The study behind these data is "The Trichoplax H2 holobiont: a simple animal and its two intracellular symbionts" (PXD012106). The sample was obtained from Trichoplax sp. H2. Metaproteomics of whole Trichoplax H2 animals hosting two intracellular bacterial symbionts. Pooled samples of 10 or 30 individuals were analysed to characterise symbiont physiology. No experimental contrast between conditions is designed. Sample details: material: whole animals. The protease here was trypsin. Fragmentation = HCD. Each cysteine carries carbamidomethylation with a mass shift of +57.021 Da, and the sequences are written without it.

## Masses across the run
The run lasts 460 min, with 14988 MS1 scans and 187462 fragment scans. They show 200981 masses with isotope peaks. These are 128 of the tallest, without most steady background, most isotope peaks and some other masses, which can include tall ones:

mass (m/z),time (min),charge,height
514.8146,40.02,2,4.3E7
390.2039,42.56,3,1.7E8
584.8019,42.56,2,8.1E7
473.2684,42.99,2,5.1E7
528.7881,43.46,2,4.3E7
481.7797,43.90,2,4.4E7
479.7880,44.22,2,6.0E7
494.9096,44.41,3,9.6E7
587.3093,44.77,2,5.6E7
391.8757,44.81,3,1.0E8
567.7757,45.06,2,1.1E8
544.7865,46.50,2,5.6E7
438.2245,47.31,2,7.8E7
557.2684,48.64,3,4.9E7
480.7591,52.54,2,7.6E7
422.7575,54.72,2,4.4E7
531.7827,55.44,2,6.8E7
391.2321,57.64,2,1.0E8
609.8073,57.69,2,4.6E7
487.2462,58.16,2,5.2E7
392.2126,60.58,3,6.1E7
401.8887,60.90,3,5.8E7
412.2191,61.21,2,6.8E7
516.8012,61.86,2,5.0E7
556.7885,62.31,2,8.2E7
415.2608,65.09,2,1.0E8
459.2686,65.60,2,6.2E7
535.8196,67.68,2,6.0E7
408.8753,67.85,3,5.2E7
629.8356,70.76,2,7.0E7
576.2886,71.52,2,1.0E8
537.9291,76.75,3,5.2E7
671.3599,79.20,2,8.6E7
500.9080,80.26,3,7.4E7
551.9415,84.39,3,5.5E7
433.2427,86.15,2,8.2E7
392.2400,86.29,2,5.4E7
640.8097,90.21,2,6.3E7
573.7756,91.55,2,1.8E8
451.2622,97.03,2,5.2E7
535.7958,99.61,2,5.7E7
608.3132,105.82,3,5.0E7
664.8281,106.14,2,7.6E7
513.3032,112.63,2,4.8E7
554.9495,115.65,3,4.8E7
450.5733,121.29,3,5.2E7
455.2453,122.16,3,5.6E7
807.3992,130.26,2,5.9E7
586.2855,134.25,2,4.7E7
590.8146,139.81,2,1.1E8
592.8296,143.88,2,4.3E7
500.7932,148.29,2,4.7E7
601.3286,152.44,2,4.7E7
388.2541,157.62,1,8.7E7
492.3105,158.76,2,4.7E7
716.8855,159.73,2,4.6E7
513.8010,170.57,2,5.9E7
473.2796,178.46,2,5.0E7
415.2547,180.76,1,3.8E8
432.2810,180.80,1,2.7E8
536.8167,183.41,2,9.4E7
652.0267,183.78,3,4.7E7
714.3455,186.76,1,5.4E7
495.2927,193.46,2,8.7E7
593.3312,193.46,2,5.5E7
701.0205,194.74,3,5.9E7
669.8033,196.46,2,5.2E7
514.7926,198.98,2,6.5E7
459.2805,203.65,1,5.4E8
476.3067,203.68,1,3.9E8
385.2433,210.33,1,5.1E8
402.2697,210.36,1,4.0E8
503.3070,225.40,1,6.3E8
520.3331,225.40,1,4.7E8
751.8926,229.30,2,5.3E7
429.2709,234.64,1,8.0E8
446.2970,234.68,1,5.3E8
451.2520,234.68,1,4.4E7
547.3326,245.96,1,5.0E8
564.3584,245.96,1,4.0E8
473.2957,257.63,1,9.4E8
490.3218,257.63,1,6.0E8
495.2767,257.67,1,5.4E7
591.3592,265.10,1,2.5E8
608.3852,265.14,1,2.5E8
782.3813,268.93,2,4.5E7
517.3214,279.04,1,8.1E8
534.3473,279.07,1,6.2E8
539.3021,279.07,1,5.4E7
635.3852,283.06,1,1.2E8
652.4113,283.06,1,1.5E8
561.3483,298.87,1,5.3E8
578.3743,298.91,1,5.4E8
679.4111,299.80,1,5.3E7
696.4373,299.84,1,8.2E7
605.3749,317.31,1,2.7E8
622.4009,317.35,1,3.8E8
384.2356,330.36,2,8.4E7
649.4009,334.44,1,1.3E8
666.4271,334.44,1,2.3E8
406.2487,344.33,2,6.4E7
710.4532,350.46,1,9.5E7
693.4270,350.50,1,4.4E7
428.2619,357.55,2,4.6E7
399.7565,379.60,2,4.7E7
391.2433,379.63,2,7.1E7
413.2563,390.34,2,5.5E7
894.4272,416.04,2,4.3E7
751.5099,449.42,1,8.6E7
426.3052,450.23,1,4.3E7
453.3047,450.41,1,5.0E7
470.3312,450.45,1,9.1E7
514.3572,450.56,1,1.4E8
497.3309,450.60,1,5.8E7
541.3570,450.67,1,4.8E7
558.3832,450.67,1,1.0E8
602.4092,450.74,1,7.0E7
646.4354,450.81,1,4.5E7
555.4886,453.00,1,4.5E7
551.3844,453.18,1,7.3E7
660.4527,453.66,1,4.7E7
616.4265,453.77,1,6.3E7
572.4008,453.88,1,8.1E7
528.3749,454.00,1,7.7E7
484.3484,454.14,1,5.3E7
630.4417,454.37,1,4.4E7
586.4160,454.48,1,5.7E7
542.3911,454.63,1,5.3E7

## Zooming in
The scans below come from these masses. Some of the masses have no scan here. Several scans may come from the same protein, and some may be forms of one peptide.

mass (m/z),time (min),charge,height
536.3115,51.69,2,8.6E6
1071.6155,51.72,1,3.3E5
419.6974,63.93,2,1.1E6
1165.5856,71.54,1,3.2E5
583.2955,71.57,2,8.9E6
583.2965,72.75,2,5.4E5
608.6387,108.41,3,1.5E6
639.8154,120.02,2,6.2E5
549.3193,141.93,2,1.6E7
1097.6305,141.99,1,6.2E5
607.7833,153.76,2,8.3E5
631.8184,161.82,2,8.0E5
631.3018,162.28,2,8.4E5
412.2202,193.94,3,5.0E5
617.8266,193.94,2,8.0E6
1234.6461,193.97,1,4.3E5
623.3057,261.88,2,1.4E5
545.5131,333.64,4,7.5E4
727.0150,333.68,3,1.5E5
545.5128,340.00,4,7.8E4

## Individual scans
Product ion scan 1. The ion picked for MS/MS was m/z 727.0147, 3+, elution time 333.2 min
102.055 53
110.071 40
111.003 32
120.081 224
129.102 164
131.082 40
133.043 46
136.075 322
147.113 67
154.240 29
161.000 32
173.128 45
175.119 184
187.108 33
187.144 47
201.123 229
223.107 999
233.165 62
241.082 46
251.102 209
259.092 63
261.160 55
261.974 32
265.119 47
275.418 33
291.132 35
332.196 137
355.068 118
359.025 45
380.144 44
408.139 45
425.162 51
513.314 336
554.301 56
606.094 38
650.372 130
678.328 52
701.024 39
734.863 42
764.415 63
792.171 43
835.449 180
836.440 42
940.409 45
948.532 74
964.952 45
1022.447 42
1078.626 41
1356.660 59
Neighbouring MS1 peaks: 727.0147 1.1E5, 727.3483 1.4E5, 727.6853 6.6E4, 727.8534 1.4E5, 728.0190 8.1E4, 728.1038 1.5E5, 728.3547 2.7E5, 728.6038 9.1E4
Peptide candidates:
1. SYEETTIDEYLANHPQLR, near certain, 99%
Source protein: ATP synthase subunit d, mitochondrial (TRIADDRAFT_36784, B3SCZ7, Trichoplax adhaerens)
Peak labels: 102.055 = imm E; 110.071 = imm H; 136.075 = imm Y; 175.119 = y1; 223.107 = a2; 241.082 = internal EE-H2O; 251.102 = b2; 259.092 = internal EE; 380.144 = b3; 408.139 = internal DEY; 513.314 = y4; 650.372 = y5; 764.415 = y6; 835.449 = y7; 948.532 = y8

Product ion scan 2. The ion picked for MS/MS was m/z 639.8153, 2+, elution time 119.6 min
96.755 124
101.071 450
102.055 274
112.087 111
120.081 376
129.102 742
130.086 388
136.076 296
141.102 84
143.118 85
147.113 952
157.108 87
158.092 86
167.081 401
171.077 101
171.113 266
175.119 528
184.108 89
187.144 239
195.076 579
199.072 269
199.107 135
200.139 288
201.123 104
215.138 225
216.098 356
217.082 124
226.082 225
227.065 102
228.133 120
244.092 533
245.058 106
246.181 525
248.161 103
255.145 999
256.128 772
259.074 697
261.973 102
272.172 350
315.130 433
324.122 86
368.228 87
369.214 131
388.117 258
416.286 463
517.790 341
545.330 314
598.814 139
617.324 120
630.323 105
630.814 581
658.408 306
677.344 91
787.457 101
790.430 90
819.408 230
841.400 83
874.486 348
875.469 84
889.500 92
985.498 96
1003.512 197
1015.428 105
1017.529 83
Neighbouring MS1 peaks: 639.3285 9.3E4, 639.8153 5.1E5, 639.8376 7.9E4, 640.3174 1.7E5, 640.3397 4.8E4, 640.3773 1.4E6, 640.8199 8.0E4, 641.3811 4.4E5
Peptide candidates:
1. QM[Oxidation]ESEIEGIVK, near certain, 99%
Source protein: ATP synthase subunit d, mitochondrial (TRIADDRAFT_36784, B3SCZ7, Trichoplax adhaerens)
Peak labels: 101.071 = a1; 102.055 = imm E; 129.102 = y1-H2O; 130.086 = y1-NH3; 147.113 = y1; 246.181 = y2; 259.074 = b2-NH3; 388.117 = b3-NH3; 416.286 = y4; 545.330 = y5; 630.814 = precursor-H2O++; 658.408 = y6; 787.457 = y7; 874.486 = y8; 1015.428 = b9-H2O

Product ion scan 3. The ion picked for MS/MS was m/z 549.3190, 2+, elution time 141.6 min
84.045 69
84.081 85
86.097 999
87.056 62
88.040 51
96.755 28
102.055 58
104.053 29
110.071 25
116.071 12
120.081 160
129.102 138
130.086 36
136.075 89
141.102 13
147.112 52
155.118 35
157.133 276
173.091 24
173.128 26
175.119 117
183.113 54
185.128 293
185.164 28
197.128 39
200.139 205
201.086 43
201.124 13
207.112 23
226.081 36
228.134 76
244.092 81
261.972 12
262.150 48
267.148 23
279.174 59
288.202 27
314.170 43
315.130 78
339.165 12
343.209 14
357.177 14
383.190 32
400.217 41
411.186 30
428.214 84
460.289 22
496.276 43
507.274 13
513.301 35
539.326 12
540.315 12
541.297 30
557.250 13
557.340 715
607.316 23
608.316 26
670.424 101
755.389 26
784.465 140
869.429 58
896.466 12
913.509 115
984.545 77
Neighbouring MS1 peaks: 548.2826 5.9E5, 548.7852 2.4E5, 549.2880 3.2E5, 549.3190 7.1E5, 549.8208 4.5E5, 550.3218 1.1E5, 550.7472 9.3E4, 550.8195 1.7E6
Peptide candidates:
1. IAENLPTAIR, near certain, 99%
Source protein: ATP synthase subunit d, mitochondrial (TRIADDRAFT_36784, B3SCZ7, Trichoplax adhaerens)
Peak labels: 84.045 = imm E-H2O; 86.097 = imm L/I; 87.056 = imm N; 102.055 = imm E; 157.133 = a2; 173.091 = internal TA; 175.119 = y1; 185.128 = b2; 200.139 = internal NL-CO; 201.086 = internal AE; 226.081 = internal EN-H2O; 228.134 = internal NL; 244.092 = internal EN; 279.174 = y5++; 288.202 = y2; 314.170 = b3; 315.130 = internal AEN; 339.165 = internal ENL-H2O; 357.177 = internal ENL; 400.217 = a4; 411.186 = b4-NH3; 428.214 = b4; 460.289 = y4; 513.301 = a5; 539.326 = y5-H2O; 540.315 = precursor-H2O++; 541.297 = b5; 557.340 = y5; 670.424 = y6; 784.465 = y7; 913.509 = y8; 984.545 = y9

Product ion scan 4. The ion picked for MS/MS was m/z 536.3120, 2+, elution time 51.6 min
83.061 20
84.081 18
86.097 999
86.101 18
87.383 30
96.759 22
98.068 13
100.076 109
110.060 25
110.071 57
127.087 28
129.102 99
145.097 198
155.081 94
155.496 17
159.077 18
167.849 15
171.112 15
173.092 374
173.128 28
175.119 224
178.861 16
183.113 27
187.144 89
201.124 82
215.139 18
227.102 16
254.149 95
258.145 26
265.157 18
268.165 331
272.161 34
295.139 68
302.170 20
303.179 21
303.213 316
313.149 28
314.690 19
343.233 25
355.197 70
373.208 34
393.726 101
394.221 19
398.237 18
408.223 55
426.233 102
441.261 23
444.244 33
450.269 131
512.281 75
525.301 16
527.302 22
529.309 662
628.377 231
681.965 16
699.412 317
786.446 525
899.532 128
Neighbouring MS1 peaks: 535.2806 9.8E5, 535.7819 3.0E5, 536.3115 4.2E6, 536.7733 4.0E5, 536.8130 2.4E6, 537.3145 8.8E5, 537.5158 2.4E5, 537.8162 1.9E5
Peptide candidates:
1. ATLSAVPEKR, near certain, 99%
Source protein: ATP synthase subunit d, mitochondrial (TRIADDRAFT_36784, B3SCZ7, Trichoplax adhaerens)
Peak labels: 84.081 = imm K-NH3; 86.097 = imm L/I; 145.097 = a2; 155.081 = b2-H2O; 159.077 = internal SA; 171.112 = internal AV; 173.092 = b2; 173.128 = internal LS-CO; 175.119 = y1; 183.113 = internal LS-H2O; 187.144 = internal TL-CO; 201.124 = internal LS; 215.139 = internal TL; 227.102 = internal PE; 254.149 = internal LSA-H2O; 258.145 = internal EK; 268.165 = b3-H2O; 272.161 = internal LSA; 302.170 = internal TLS; 303.213 = y2; 314.690 = y5++; 355.197 = b4-H2O; 373.208 = b4; 393.726 = y7++; 426.233 = b5-H2O; 441.261 = y8-H2O++; 444.244 = b5; 450.269 = y8++; 512.281 = y4-NH3; 525.301 = b6-H2O; 527.302 = precursor-H2O++; 529.309 = y4; 628.377 = y5; 699.412 = y6; 786.446 = y7; 899.532 = y8

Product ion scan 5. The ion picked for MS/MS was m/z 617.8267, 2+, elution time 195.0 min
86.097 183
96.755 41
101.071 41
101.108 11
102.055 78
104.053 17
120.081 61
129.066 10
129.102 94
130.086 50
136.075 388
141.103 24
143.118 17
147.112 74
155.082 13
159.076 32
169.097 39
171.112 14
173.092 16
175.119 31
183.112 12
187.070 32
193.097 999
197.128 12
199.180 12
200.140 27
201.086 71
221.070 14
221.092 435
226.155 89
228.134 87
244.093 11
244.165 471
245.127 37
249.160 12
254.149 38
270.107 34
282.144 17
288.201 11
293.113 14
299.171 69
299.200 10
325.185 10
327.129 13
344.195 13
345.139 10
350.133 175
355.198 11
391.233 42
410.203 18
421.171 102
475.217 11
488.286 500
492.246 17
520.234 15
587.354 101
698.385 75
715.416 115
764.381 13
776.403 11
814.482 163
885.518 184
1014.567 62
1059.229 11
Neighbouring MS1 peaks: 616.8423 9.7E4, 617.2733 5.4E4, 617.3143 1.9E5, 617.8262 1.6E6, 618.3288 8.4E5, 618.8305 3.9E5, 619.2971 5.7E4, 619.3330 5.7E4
Peptide candidates:
1. GYEAVQVPFPK, near certain, 99%
Source protein: ATP synthase subunit d, mitochondrial (TRIADDRAFT_36784, B3SCZ7, Trichoplax adhaerens)
Peak labels: 101.071 = imm Q; 101.108 = imm K; 102.055 = imm E; 120.081 = imm F; 129.102 = y1-H2O; 130.086 = y1-NH3; 136.075 = imm Y; 143.118 = internal AV-CO; 147.112 = y1; 171.112 = internal AV; 173.092 = internal EA-CO; 193.097 = a2; 197.128 = internal VP; 200.140 = internal VQ-CO; 201.086 = internal EA; 221.092 = b2; 226.155 = y2-H2O; 228.134 = internal VQ; 244.165 = y2; 245.127 = internal PF; 293.113 = internal YE; 299.171 = internal AVQ; 325.185 = internal QVP; 344.195 = internal VPF; 350.133 = b3; 391.233 = y3; 421.171 = b4; 488.286 = y4; 492.246 = a5; 520.234 = b5; 587.354 = y5; 698.385 = y6-NH3; 715.416 = y6; 814.482 = y7; 885.518 = y8; 1014.567 = y9

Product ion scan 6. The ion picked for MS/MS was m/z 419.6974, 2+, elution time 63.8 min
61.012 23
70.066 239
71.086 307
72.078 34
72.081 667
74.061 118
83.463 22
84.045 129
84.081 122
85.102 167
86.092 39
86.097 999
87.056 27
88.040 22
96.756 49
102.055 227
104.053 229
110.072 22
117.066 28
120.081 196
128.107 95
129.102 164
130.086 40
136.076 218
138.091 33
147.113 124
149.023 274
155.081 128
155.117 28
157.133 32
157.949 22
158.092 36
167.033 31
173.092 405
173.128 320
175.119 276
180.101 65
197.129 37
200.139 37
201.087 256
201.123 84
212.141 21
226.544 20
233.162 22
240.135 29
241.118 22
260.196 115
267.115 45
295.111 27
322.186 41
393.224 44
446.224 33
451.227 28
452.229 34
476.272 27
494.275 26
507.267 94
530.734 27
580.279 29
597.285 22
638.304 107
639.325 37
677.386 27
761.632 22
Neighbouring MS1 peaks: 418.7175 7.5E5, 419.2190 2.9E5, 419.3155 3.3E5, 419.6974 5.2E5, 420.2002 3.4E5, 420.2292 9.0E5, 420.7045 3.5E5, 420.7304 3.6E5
Peptide candidates:
1. AEMNAFR, near certain, 99%
Source protein: ATP synthase subunit d, mitochondrial (TRIADDRAFT_36784, B3SCZ7, Trichoplax adhaerens)
Peak labels: 84.045 = imm E-H2O; 87.056 = imm N; 102.055 = imm E; 104.053 = imm M; 120.081 = imm F; 158.092 = y1-NH3; 173.092 = a2; 175.119 = y1; 201.087 = b2; 322.186 = y2; 393.224 = y3; 507.267 = y4; 638.304 = y5

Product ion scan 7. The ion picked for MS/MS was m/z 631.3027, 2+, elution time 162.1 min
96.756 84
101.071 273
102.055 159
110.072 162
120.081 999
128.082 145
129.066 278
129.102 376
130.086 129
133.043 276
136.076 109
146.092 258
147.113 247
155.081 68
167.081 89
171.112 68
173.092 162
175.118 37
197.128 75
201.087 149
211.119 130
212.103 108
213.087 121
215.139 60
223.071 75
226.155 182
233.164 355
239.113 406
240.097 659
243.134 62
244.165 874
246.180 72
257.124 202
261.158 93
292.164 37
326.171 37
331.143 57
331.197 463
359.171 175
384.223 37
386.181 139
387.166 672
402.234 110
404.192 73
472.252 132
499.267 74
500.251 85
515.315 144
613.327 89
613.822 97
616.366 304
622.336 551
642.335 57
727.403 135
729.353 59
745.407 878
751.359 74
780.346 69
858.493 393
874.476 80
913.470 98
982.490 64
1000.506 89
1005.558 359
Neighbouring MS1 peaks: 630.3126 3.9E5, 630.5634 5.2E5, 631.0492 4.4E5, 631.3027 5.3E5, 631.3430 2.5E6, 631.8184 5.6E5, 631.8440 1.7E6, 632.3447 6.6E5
Compared with scan 2, this peptide measures about 17.03 Da lighter. Shared peaks include scan 2's y1, y2 and y8.
Peptide candidates:
1. [Gln->pyro-Glu]-QM[Oxidation]ESEIEGIVK, very likely, 90%
Source protein: ATP synthase subunit d, mitochondrial (TRIADDRAFT_36784, B3SCZ7, Trichoplax adhaerens)
Peak labels: 101.071 = imm Q; 102.055 = imm E; 129.102 = y1-H2O; 130.086 = y1-NH3; 147.113 = y1; 246.180 = y2; 874.476 = y8

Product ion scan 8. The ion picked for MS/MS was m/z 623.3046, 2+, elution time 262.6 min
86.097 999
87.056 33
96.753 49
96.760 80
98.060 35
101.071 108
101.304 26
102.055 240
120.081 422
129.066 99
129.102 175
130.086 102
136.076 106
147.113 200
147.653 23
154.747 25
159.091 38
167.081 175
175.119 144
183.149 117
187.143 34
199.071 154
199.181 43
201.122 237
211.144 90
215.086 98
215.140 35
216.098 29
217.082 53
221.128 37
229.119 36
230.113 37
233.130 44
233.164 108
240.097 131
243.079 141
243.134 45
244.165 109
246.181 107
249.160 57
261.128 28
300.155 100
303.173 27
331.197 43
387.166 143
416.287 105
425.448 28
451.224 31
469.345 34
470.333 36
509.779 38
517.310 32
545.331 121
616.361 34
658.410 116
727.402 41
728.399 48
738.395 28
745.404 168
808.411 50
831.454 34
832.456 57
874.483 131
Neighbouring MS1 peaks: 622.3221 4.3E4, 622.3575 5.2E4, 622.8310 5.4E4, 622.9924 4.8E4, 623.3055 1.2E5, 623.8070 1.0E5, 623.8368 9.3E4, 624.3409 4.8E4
Compared with scan 7, the neutral mass is about 16.00 Da lighter. Shared peaks include that scan's y1, y2 and y8.
Peptide candidates:
1. [Gln->pyro-Glu]-QMESEIEGIVK, near certain, 99%
Source protein: ATP synthase subunit d, mitochondrial (TRIADDRAFT_36784, B3SCZ7, Trichoplax adhaerens)
Peak labels: 86.097 = imm L/I; 101.071 = imm Q; 102.055 = imm E; 129.102 = y1-H2O; 130.086 = y1-NH3; 147.113 = y1; 215.086 = a2; 243.079 = b2; 246.181 = y2; 300.155 = internal IEG; 416.287 = y4; 545.331 = y5; 658.410 = y6; 874.483 = y8

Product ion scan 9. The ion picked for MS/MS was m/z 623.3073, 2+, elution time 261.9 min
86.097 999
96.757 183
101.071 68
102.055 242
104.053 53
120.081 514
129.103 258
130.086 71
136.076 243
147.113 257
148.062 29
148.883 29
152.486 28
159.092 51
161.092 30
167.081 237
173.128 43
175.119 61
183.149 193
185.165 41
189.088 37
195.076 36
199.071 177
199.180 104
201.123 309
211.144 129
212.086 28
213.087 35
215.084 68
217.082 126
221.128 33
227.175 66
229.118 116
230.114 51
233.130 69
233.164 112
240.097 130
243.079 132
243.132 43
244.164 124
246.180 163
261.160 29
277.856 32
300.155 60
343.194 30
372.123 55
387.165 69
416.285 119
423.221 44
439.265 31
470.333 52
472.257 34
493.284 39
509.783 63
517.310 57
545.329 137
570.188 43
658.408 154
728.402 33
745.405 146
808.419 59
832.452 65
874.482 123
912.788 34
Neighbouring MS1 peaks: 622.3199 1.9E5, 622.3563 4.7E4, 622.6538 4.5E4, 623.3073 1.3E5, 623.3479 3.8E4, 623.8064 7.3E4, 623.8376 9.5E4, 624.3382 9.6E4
The same precursor as scan 8. The peaks in common include that scan's b2, y1, y2, y4, y5, y6 and y8.
Peptide candidates:
1. [Gln->pyro-Glu]-QMESEIEGIVK, near certain, 99%
Source protein: ATP synthase subunit d, mitochondrial (TRIADDRAFT_36784, B3SCZ7, Trichoplax adhaerens)
Peak labels: 86.097 = imm L/I; 101.071 = imm Q; 102.055 = imm E; 104.053 = imm M; 129.103 = y1-H2O; 130.086 = y1-NH3; 147.113 = y1; 215.084 = a2; 243.079 = b2; 246.180 = y2; 300.155 = internal IEG; 372.123 = b3; 416.285 = y4; 545.329 = y5; 570.188 = b5-H2O; 658.408 = y6; 874.482 = y8

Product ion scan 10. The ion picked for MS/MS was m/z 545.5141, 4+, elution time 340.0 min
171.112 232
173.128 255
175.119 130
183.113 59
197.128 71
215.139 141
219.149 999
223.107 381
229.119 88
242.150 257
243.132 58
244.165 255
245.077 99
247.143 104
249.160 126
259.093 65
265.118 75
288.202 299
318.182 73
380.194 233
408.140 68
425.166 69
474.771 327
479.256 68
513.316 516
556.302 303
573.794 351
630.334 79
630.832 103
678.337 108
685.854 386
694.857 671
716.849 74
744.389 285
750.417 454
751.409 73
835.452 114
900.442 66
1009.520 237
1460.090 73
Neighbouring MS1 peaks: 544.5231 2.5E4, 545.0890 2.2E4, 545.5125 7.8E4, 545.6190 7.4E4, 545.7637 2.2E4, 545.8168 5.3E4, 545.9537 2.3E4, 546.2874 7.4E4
The same neutral mass as scan 1, in a different charge state, but 7 min later. Shared peaks include scan 1's y1, y4 and y7.
Peptide candidates:
1. SYEETTIDEYLANHPQLR, very likely, 90%
Source protein: ATP synthase subunit d, mitochondrial (TRIADDRAFT_36784, B3SCZ7, Trichoplax adhaerens)
Peak labels: 175.119 = y1; 223.107 = a2; 288.202 = y2; 408.140 = internal DEY; 474.771 = y8++; 513.316 = y4; 556.302 = y9++; 678.337 = y11++; 835.452 = y7; 900.442 = y15++

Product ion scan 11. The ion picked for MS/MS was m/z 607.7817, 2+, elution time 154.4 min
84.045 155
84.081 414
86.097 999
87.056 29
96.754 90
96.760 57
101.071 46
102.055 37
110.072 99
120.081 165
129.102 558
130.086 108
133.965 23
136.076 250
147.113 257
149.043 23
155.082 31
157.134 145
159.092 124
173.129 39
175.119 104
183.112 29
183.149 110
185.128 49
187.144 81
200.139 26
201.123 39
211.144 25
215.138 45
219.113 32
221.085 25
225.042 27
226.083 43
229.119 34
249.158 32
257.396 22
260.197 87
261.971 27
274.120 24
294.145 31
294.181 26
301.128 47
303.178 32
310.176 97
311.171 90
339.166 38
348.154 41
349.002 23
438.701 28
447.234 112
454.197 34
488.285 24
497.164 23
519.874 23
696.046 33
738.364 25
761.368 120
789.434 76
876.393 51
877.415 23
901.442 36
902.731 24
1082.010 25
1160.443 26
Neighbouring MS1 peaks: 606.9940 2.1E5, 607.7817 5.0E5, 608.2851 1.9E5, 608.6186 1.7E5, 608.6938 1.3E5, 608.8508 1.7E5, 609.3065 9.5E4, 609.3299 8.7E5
Peptide candidates:
1. [Gln->pyro-Glu]-QNIDWQHYK, near certain, 99%
Source protein: ATP synthase subunit d, mitochondrial (TRIADDRAFT_36784, B3SCZ7, Trichoplax adhaerens)
Peak labels: 84.045 = a1; 84.081 = imm K-NH3; 86.097 = imm L/I; 87.056 = imm N; 101.071 = imm Q; 110.072 = imm H; 129.102 = y1-H2O; 130.086 = y1-NH3; 136.076 = imm Y; 147.113 = y1; 159.092 = imm W; 201.123 = internal ID-CO; 226.083 = b2; 229.119 = internal ID; 301.128 = internal HY; 310.176 = y2; 311.171 = a3; 339.166 = b3; 438.701 = y6++; 447.234 = y3; 454.197 = b4; 761.368 = y5; 876.393 = y6

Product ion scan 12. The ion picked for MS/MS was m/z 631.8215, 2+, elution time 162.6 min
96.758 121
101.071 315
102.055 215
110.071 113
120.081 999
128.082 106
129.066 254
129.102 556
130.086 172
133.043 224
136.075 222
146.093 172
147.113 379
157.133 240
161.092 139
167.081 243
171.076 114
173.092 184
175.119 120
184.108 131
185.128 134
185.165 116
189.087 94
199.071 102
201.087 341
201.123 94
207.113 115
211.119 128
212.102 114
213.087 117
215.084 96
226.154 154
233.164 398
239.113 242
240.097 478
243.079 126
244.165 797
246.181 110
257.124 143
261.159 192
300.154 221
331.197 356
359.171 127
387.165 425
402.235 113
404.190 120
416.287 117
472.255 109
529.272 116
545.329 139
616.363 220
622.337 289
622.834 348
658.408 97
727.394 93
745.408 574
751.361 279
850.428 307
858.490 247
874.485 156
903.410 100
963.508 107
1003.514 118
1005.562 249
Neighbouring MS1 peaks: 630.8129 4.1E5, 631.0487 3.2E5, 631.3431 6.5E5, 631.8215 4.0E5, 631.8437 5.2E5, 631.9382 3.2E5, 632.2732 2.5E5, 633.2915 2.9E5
Against scan 2, this peptide measures about 15.99 Da lighter. The peaks in common include that scan's y1, y2, y4, y5, y6 and y8.
Peptide candidates:
1. QMESEIEGIVK, very likely, 90%
Source protein: ATP synthase subunit d, mitochondrial (TRIADDRAFT_36784, B3SCZ7, Trichoplax adhaerens)
Peak labels: 101.071 = a1; 102.055 = imm E; 129.102 = y1-H2O; 130.086 = y1-NH3; 147.113 = y1; 243.079 = b2-NH3; 246.181 = y2; 416.287 = y4; 545.329 = y5; 658.408 = y6; 874.485 = y8

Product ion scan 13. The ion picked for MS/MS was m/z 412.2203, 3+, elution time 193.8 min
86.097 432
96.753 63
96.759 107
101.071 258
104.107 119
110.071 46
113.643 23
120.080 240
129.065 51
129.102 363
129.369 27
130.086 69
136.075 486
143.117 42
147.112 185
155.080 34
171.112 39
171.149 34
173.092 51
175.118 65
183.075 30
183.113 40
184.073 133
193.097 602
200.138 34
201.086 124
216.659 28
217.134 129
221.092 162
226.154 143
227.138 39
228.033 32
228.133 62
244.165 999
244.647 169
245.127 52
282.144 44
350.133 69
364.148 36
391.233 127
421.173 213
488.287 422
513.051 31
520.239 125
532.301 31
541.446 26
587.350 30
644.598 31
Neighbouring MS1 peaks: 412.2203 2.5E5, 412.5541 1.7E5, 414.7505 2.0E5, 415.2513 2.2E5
Same neutral mass as scan 5, at another charge. Recurring here: scan 5's b3, b4, b5, y1, y2, y3, y4 and y5.
Peptide candidates:
1. GYEAVQVPFPK, near certain, 99%
Source protein: ATP synthase subunit d, mitochondrial (TRIADDRAFT_36784, B3SCZ7, Trichoplax adhaerens)
Peak labels: 101.071 = imm Q; 120.080 = imm F; 129.102 = y1-H2O; 130.086 = y1-NH3; 136.075 = imm Y; 143.117 = internal AV-CO; 147.112 = y1; 171.112 = internal AV; 173.092 = internal EA-CO; 183.075 = internal EA-H2O; 193.097 = a2; 200.138 = internal VQ-CO; 201.086 = internal EA; 217.134 = internal PF-CO; 221.092 = b2; 226.154 = y2-H2O; 227.138 = y2-NH3; 228.133 = internal VQ; 244.165 = y2; 244.647 = y4++; 245.127 = internal PF; 350.133 = b3; 364.148 = internal YEA; 391.233 = y3; 421.173 = b4; 488.287 = y4; 520.239 = b5; 587.350 = y5

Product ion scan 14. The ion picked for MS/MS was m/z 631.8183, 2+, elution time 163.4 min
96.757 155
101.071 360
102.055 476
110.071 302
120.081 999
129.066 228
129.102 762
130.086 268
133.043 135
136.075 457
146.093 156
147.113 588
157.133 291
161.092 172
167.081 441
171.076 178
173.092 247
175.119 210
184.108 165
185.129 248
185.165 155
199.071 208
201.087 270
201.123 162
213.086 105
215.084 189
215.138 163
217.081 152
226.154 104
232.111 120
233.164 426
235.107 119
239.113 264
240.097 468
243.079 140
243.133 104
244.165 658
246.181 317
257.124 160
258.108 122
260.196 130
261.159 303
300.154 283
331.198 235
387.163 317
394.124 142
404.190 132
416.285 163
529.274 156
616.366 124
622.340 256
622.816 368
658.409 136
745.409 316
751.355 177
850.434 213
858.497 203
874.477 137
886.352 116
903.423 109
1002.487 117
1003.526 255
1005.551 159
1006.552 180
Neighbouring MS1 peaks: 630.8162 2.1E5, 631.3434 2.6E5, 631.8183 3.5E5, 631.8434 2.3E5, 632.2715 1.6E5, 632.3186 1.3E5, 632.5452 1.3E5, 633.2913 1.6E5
Same precursor as scan 12. Recurring here: that scan's y1, y2, y4, y6 and y8.
Peptide candidates:
1. QMESEIEGIVK, near certain, 99%
Source protein: ATP synthase subunit d, mitochondrial (TRIADDRAFT_36784, B3SCZ7, Trichoplax adhaerens)
Peak labels: 101.071 = a1; 102.055 = imm E; 129.102 = y1-H2O; 130.086 = y1-NH3; 147.113 = y1; 232.111 = a2; 243.079 = b2-NH3; 246.181 = y2; 416.285 = y4; 622.816 = precursor-H2O++; 658.409 = y6; 874.477 = y8; 886.352 = b8-H2O; 1003.526 = y9

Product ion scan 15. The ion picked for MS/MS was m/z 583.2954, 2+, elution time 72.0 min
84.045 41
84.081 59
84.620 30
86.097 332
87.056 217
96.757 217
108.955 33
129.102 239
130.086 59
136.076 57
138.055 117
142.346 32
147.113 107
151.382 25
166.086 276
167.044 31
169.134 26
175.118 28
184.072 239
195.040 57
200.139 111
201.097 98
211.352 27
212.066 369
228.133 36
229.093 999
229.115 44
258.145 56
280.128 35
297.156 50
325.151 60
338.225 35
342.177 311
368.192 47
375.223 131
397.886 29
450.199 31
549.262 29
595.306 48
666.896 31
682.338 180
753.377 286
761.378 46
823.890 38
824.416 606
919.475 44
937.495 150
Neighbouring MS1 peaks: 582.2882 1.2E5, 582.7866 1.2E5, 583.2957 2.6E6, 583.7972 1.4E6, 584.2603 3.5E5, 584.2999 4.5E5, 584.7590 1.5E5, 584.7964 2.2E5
Peptide candidates:
1. NNIAASGYVEK, near certain, 99%
Source protein: ATP synthase subunit d, mitochondrial (TRIADDRAFT_36784, B3SCZ7, Trichoplax adhaerens)
Peak labels: 84.045 = imm E-H2O; 84.081 = imm K-NH3; 86.097 = imm L/I; 87.056 = a1; 129.102 = y1-H2O; 130.086 = y1-NH3; 136.076 = imm Y; 147.113 = y1; 200.139 = internal NI-CO; 201.097 = a2; 212.066 = b2-NH3; 228.133 = internal NI; 229.093 = b2; 258.145 = y2-H2O; 325.151 = b3-NH3; 342.177 = b3; 375.223 = y3; 595.306 = y5; 682.338 = y6; 753.377 = y7; 824.416 = y8; 937.495 = y9

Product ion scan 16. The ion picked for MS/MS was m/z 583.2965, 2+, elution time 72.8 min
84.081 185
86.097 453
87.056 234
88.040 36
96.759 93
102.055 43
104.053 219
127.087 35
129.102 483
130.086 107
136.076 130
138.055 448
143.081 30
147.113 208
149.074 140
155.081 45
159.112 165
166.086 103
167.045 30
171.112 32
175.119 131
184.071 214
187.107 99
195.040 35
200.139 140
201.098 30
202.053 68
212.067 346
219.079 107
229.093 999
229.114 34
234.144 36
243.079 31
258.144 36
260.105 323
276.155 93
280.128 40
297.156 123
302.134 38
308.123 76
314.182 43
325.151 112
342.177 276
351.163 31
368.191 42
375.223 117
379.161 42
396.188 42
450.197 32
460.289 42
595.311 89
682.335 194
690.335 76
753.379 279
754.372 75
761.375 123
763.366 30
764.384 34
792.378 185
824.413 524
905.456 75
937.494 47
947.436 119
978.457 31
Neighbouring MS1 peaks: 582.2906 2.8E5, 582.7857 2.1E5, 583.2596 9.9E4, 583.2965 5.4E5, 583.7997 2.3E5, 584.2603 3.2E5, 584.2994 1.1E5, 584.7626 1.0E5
The same precursor as scan 15. Shared peaks include that scan's b3, y1, y3, y5, y6, y7, y8 and y9.
Peptide candidates:
1. NNIAASGYVEK, near certain, 99%
Source protein: ATP synthase subunit d, mitochondrial (TRIADDRAFT_36784, B3SCZ7, Trichoplax adhaerens)
Peak labels: 84.081 = imm K-NH3; 86.097 = imm L/I; 87.056 = a1; 102.055 = imm E; 129.102 = y1-H2O; 130.086 = y1-NH3; 136.076 = imm Y; 143.081 = internal AA; 147.113 = y1; 201.098 = a2; 212.067 = b2-NH3; 229.093 = b2; 258.144 = y2-H2O; 276.155 = y2; 308.123 = internal SGY; 314.182 = a3; 325.151 = b3-NH3; 342.177 = b3; 375.223 = y3; 379.161 = internal ASGY; 396.188 = b4-NH3; 595.311 = y5; 682.335 = y6; 753.379 = y7; 824.413 = y8; 937.494 = y9

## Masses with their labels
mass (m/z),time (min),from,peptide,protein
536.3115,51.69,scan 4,ATLSAVPEKR,"ATP synthase subunit d, mitochondrial (B3SCZ7)"
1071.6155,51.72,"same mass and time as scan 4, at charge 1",ATLSAVPEKR,"ATP synthase subunit d, mitochondrial (B3SCZ7)"
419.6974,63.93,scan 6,AEMNAFR,"ATP synthase subunit d, mitochondrial (B3SCZ7)"
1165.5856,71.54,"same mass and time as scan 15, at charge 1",NNIAASGYVEK,"ATP synthase subunit d, mitochondrial (B3SCZ7)"
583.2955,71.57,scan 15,NNIAASGYVEK,"ATP synthase subunit d, mitochondrial (B3SCZ7)"
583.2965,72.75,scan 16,NNIAASGYVEK,"ATP synthase subunit d, mitochondrial (B3SCZ7)"
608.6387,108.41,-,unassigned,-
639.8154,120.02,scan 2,QM[Oxidation]ESEIEGIVK,"ATP synthase subunit d, mitochondrial (B3SCZ7)"
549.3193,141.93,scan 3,IAENLPTAIR,"ATP synthase subunit d, mitochondrial (B3SCZ7)"
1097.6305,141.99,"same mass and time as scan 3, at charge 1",IAENLPTAIR,"ATP synthase subunit d, mitochondrial (B3SCZ7)"
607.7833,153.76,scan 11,[Gln->pyro-Glu]-QNIDWQHYK,"ATP synthase subunit d, mitochondrial (B3SCZ7)"
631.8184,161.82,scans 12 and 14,QMESEIEGIVK,"ATP synthase subunit d, mitochondrial (B3SCZ7)"
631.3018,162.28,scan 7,[Gln->pyro-Glu]-QM[Oxidation]ESEIEGIVK,"ATP synthase subunit d, mitochondrial (B3SCZ7)"
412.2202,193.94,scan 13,GYEAVQVPFPK,"ATP synthase subunit d, mitochondrial (B3SCZ7)"
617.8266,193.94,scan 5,GYEAVQVPFPK,"ATP synthase subunit d, mitochondrial (B3SCZ7)"
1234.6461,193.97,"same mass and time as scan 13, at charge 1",GYEAVQVPFPK,"ATP synthase subunit d, mitochondrial (B3SCZ7)"
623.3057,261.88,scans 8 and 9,[Gln->pyro-Glu]-QMESEIEGIVK,"ATP synthase subunit d, mitochondrial (B3SCZ7)"
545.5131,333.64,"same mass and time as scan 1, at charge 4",SYEETTIDEYLANHPQLR,"ATP synthase subunit d, mitochondrial (B3SCZ7)"
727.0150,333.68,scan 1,SYEETTIDEYLANHPQLR,"ATP synthase subunit d, mitochondrial (B3SCZ7)"
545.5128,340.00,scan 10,SYEETTIDEYLANHPQLR,"ATP synthase subunit d, mitochondrial (B3SCZ7)"

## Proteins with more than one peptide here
- Scans 1, 2, 3, 4, 5, 6, 7, 8, 9, 10, 11, 12, 13, 14, 15 and 16: 8 peptides of ATP synthase subunit d, mitochondrial (TRIADDRAFT_36784, B3SCZ7, Trichoplax adhaerens). These scans cover residues 14-30, 38-67, 71-81, 94-104 and 125-142 of its 155 residues.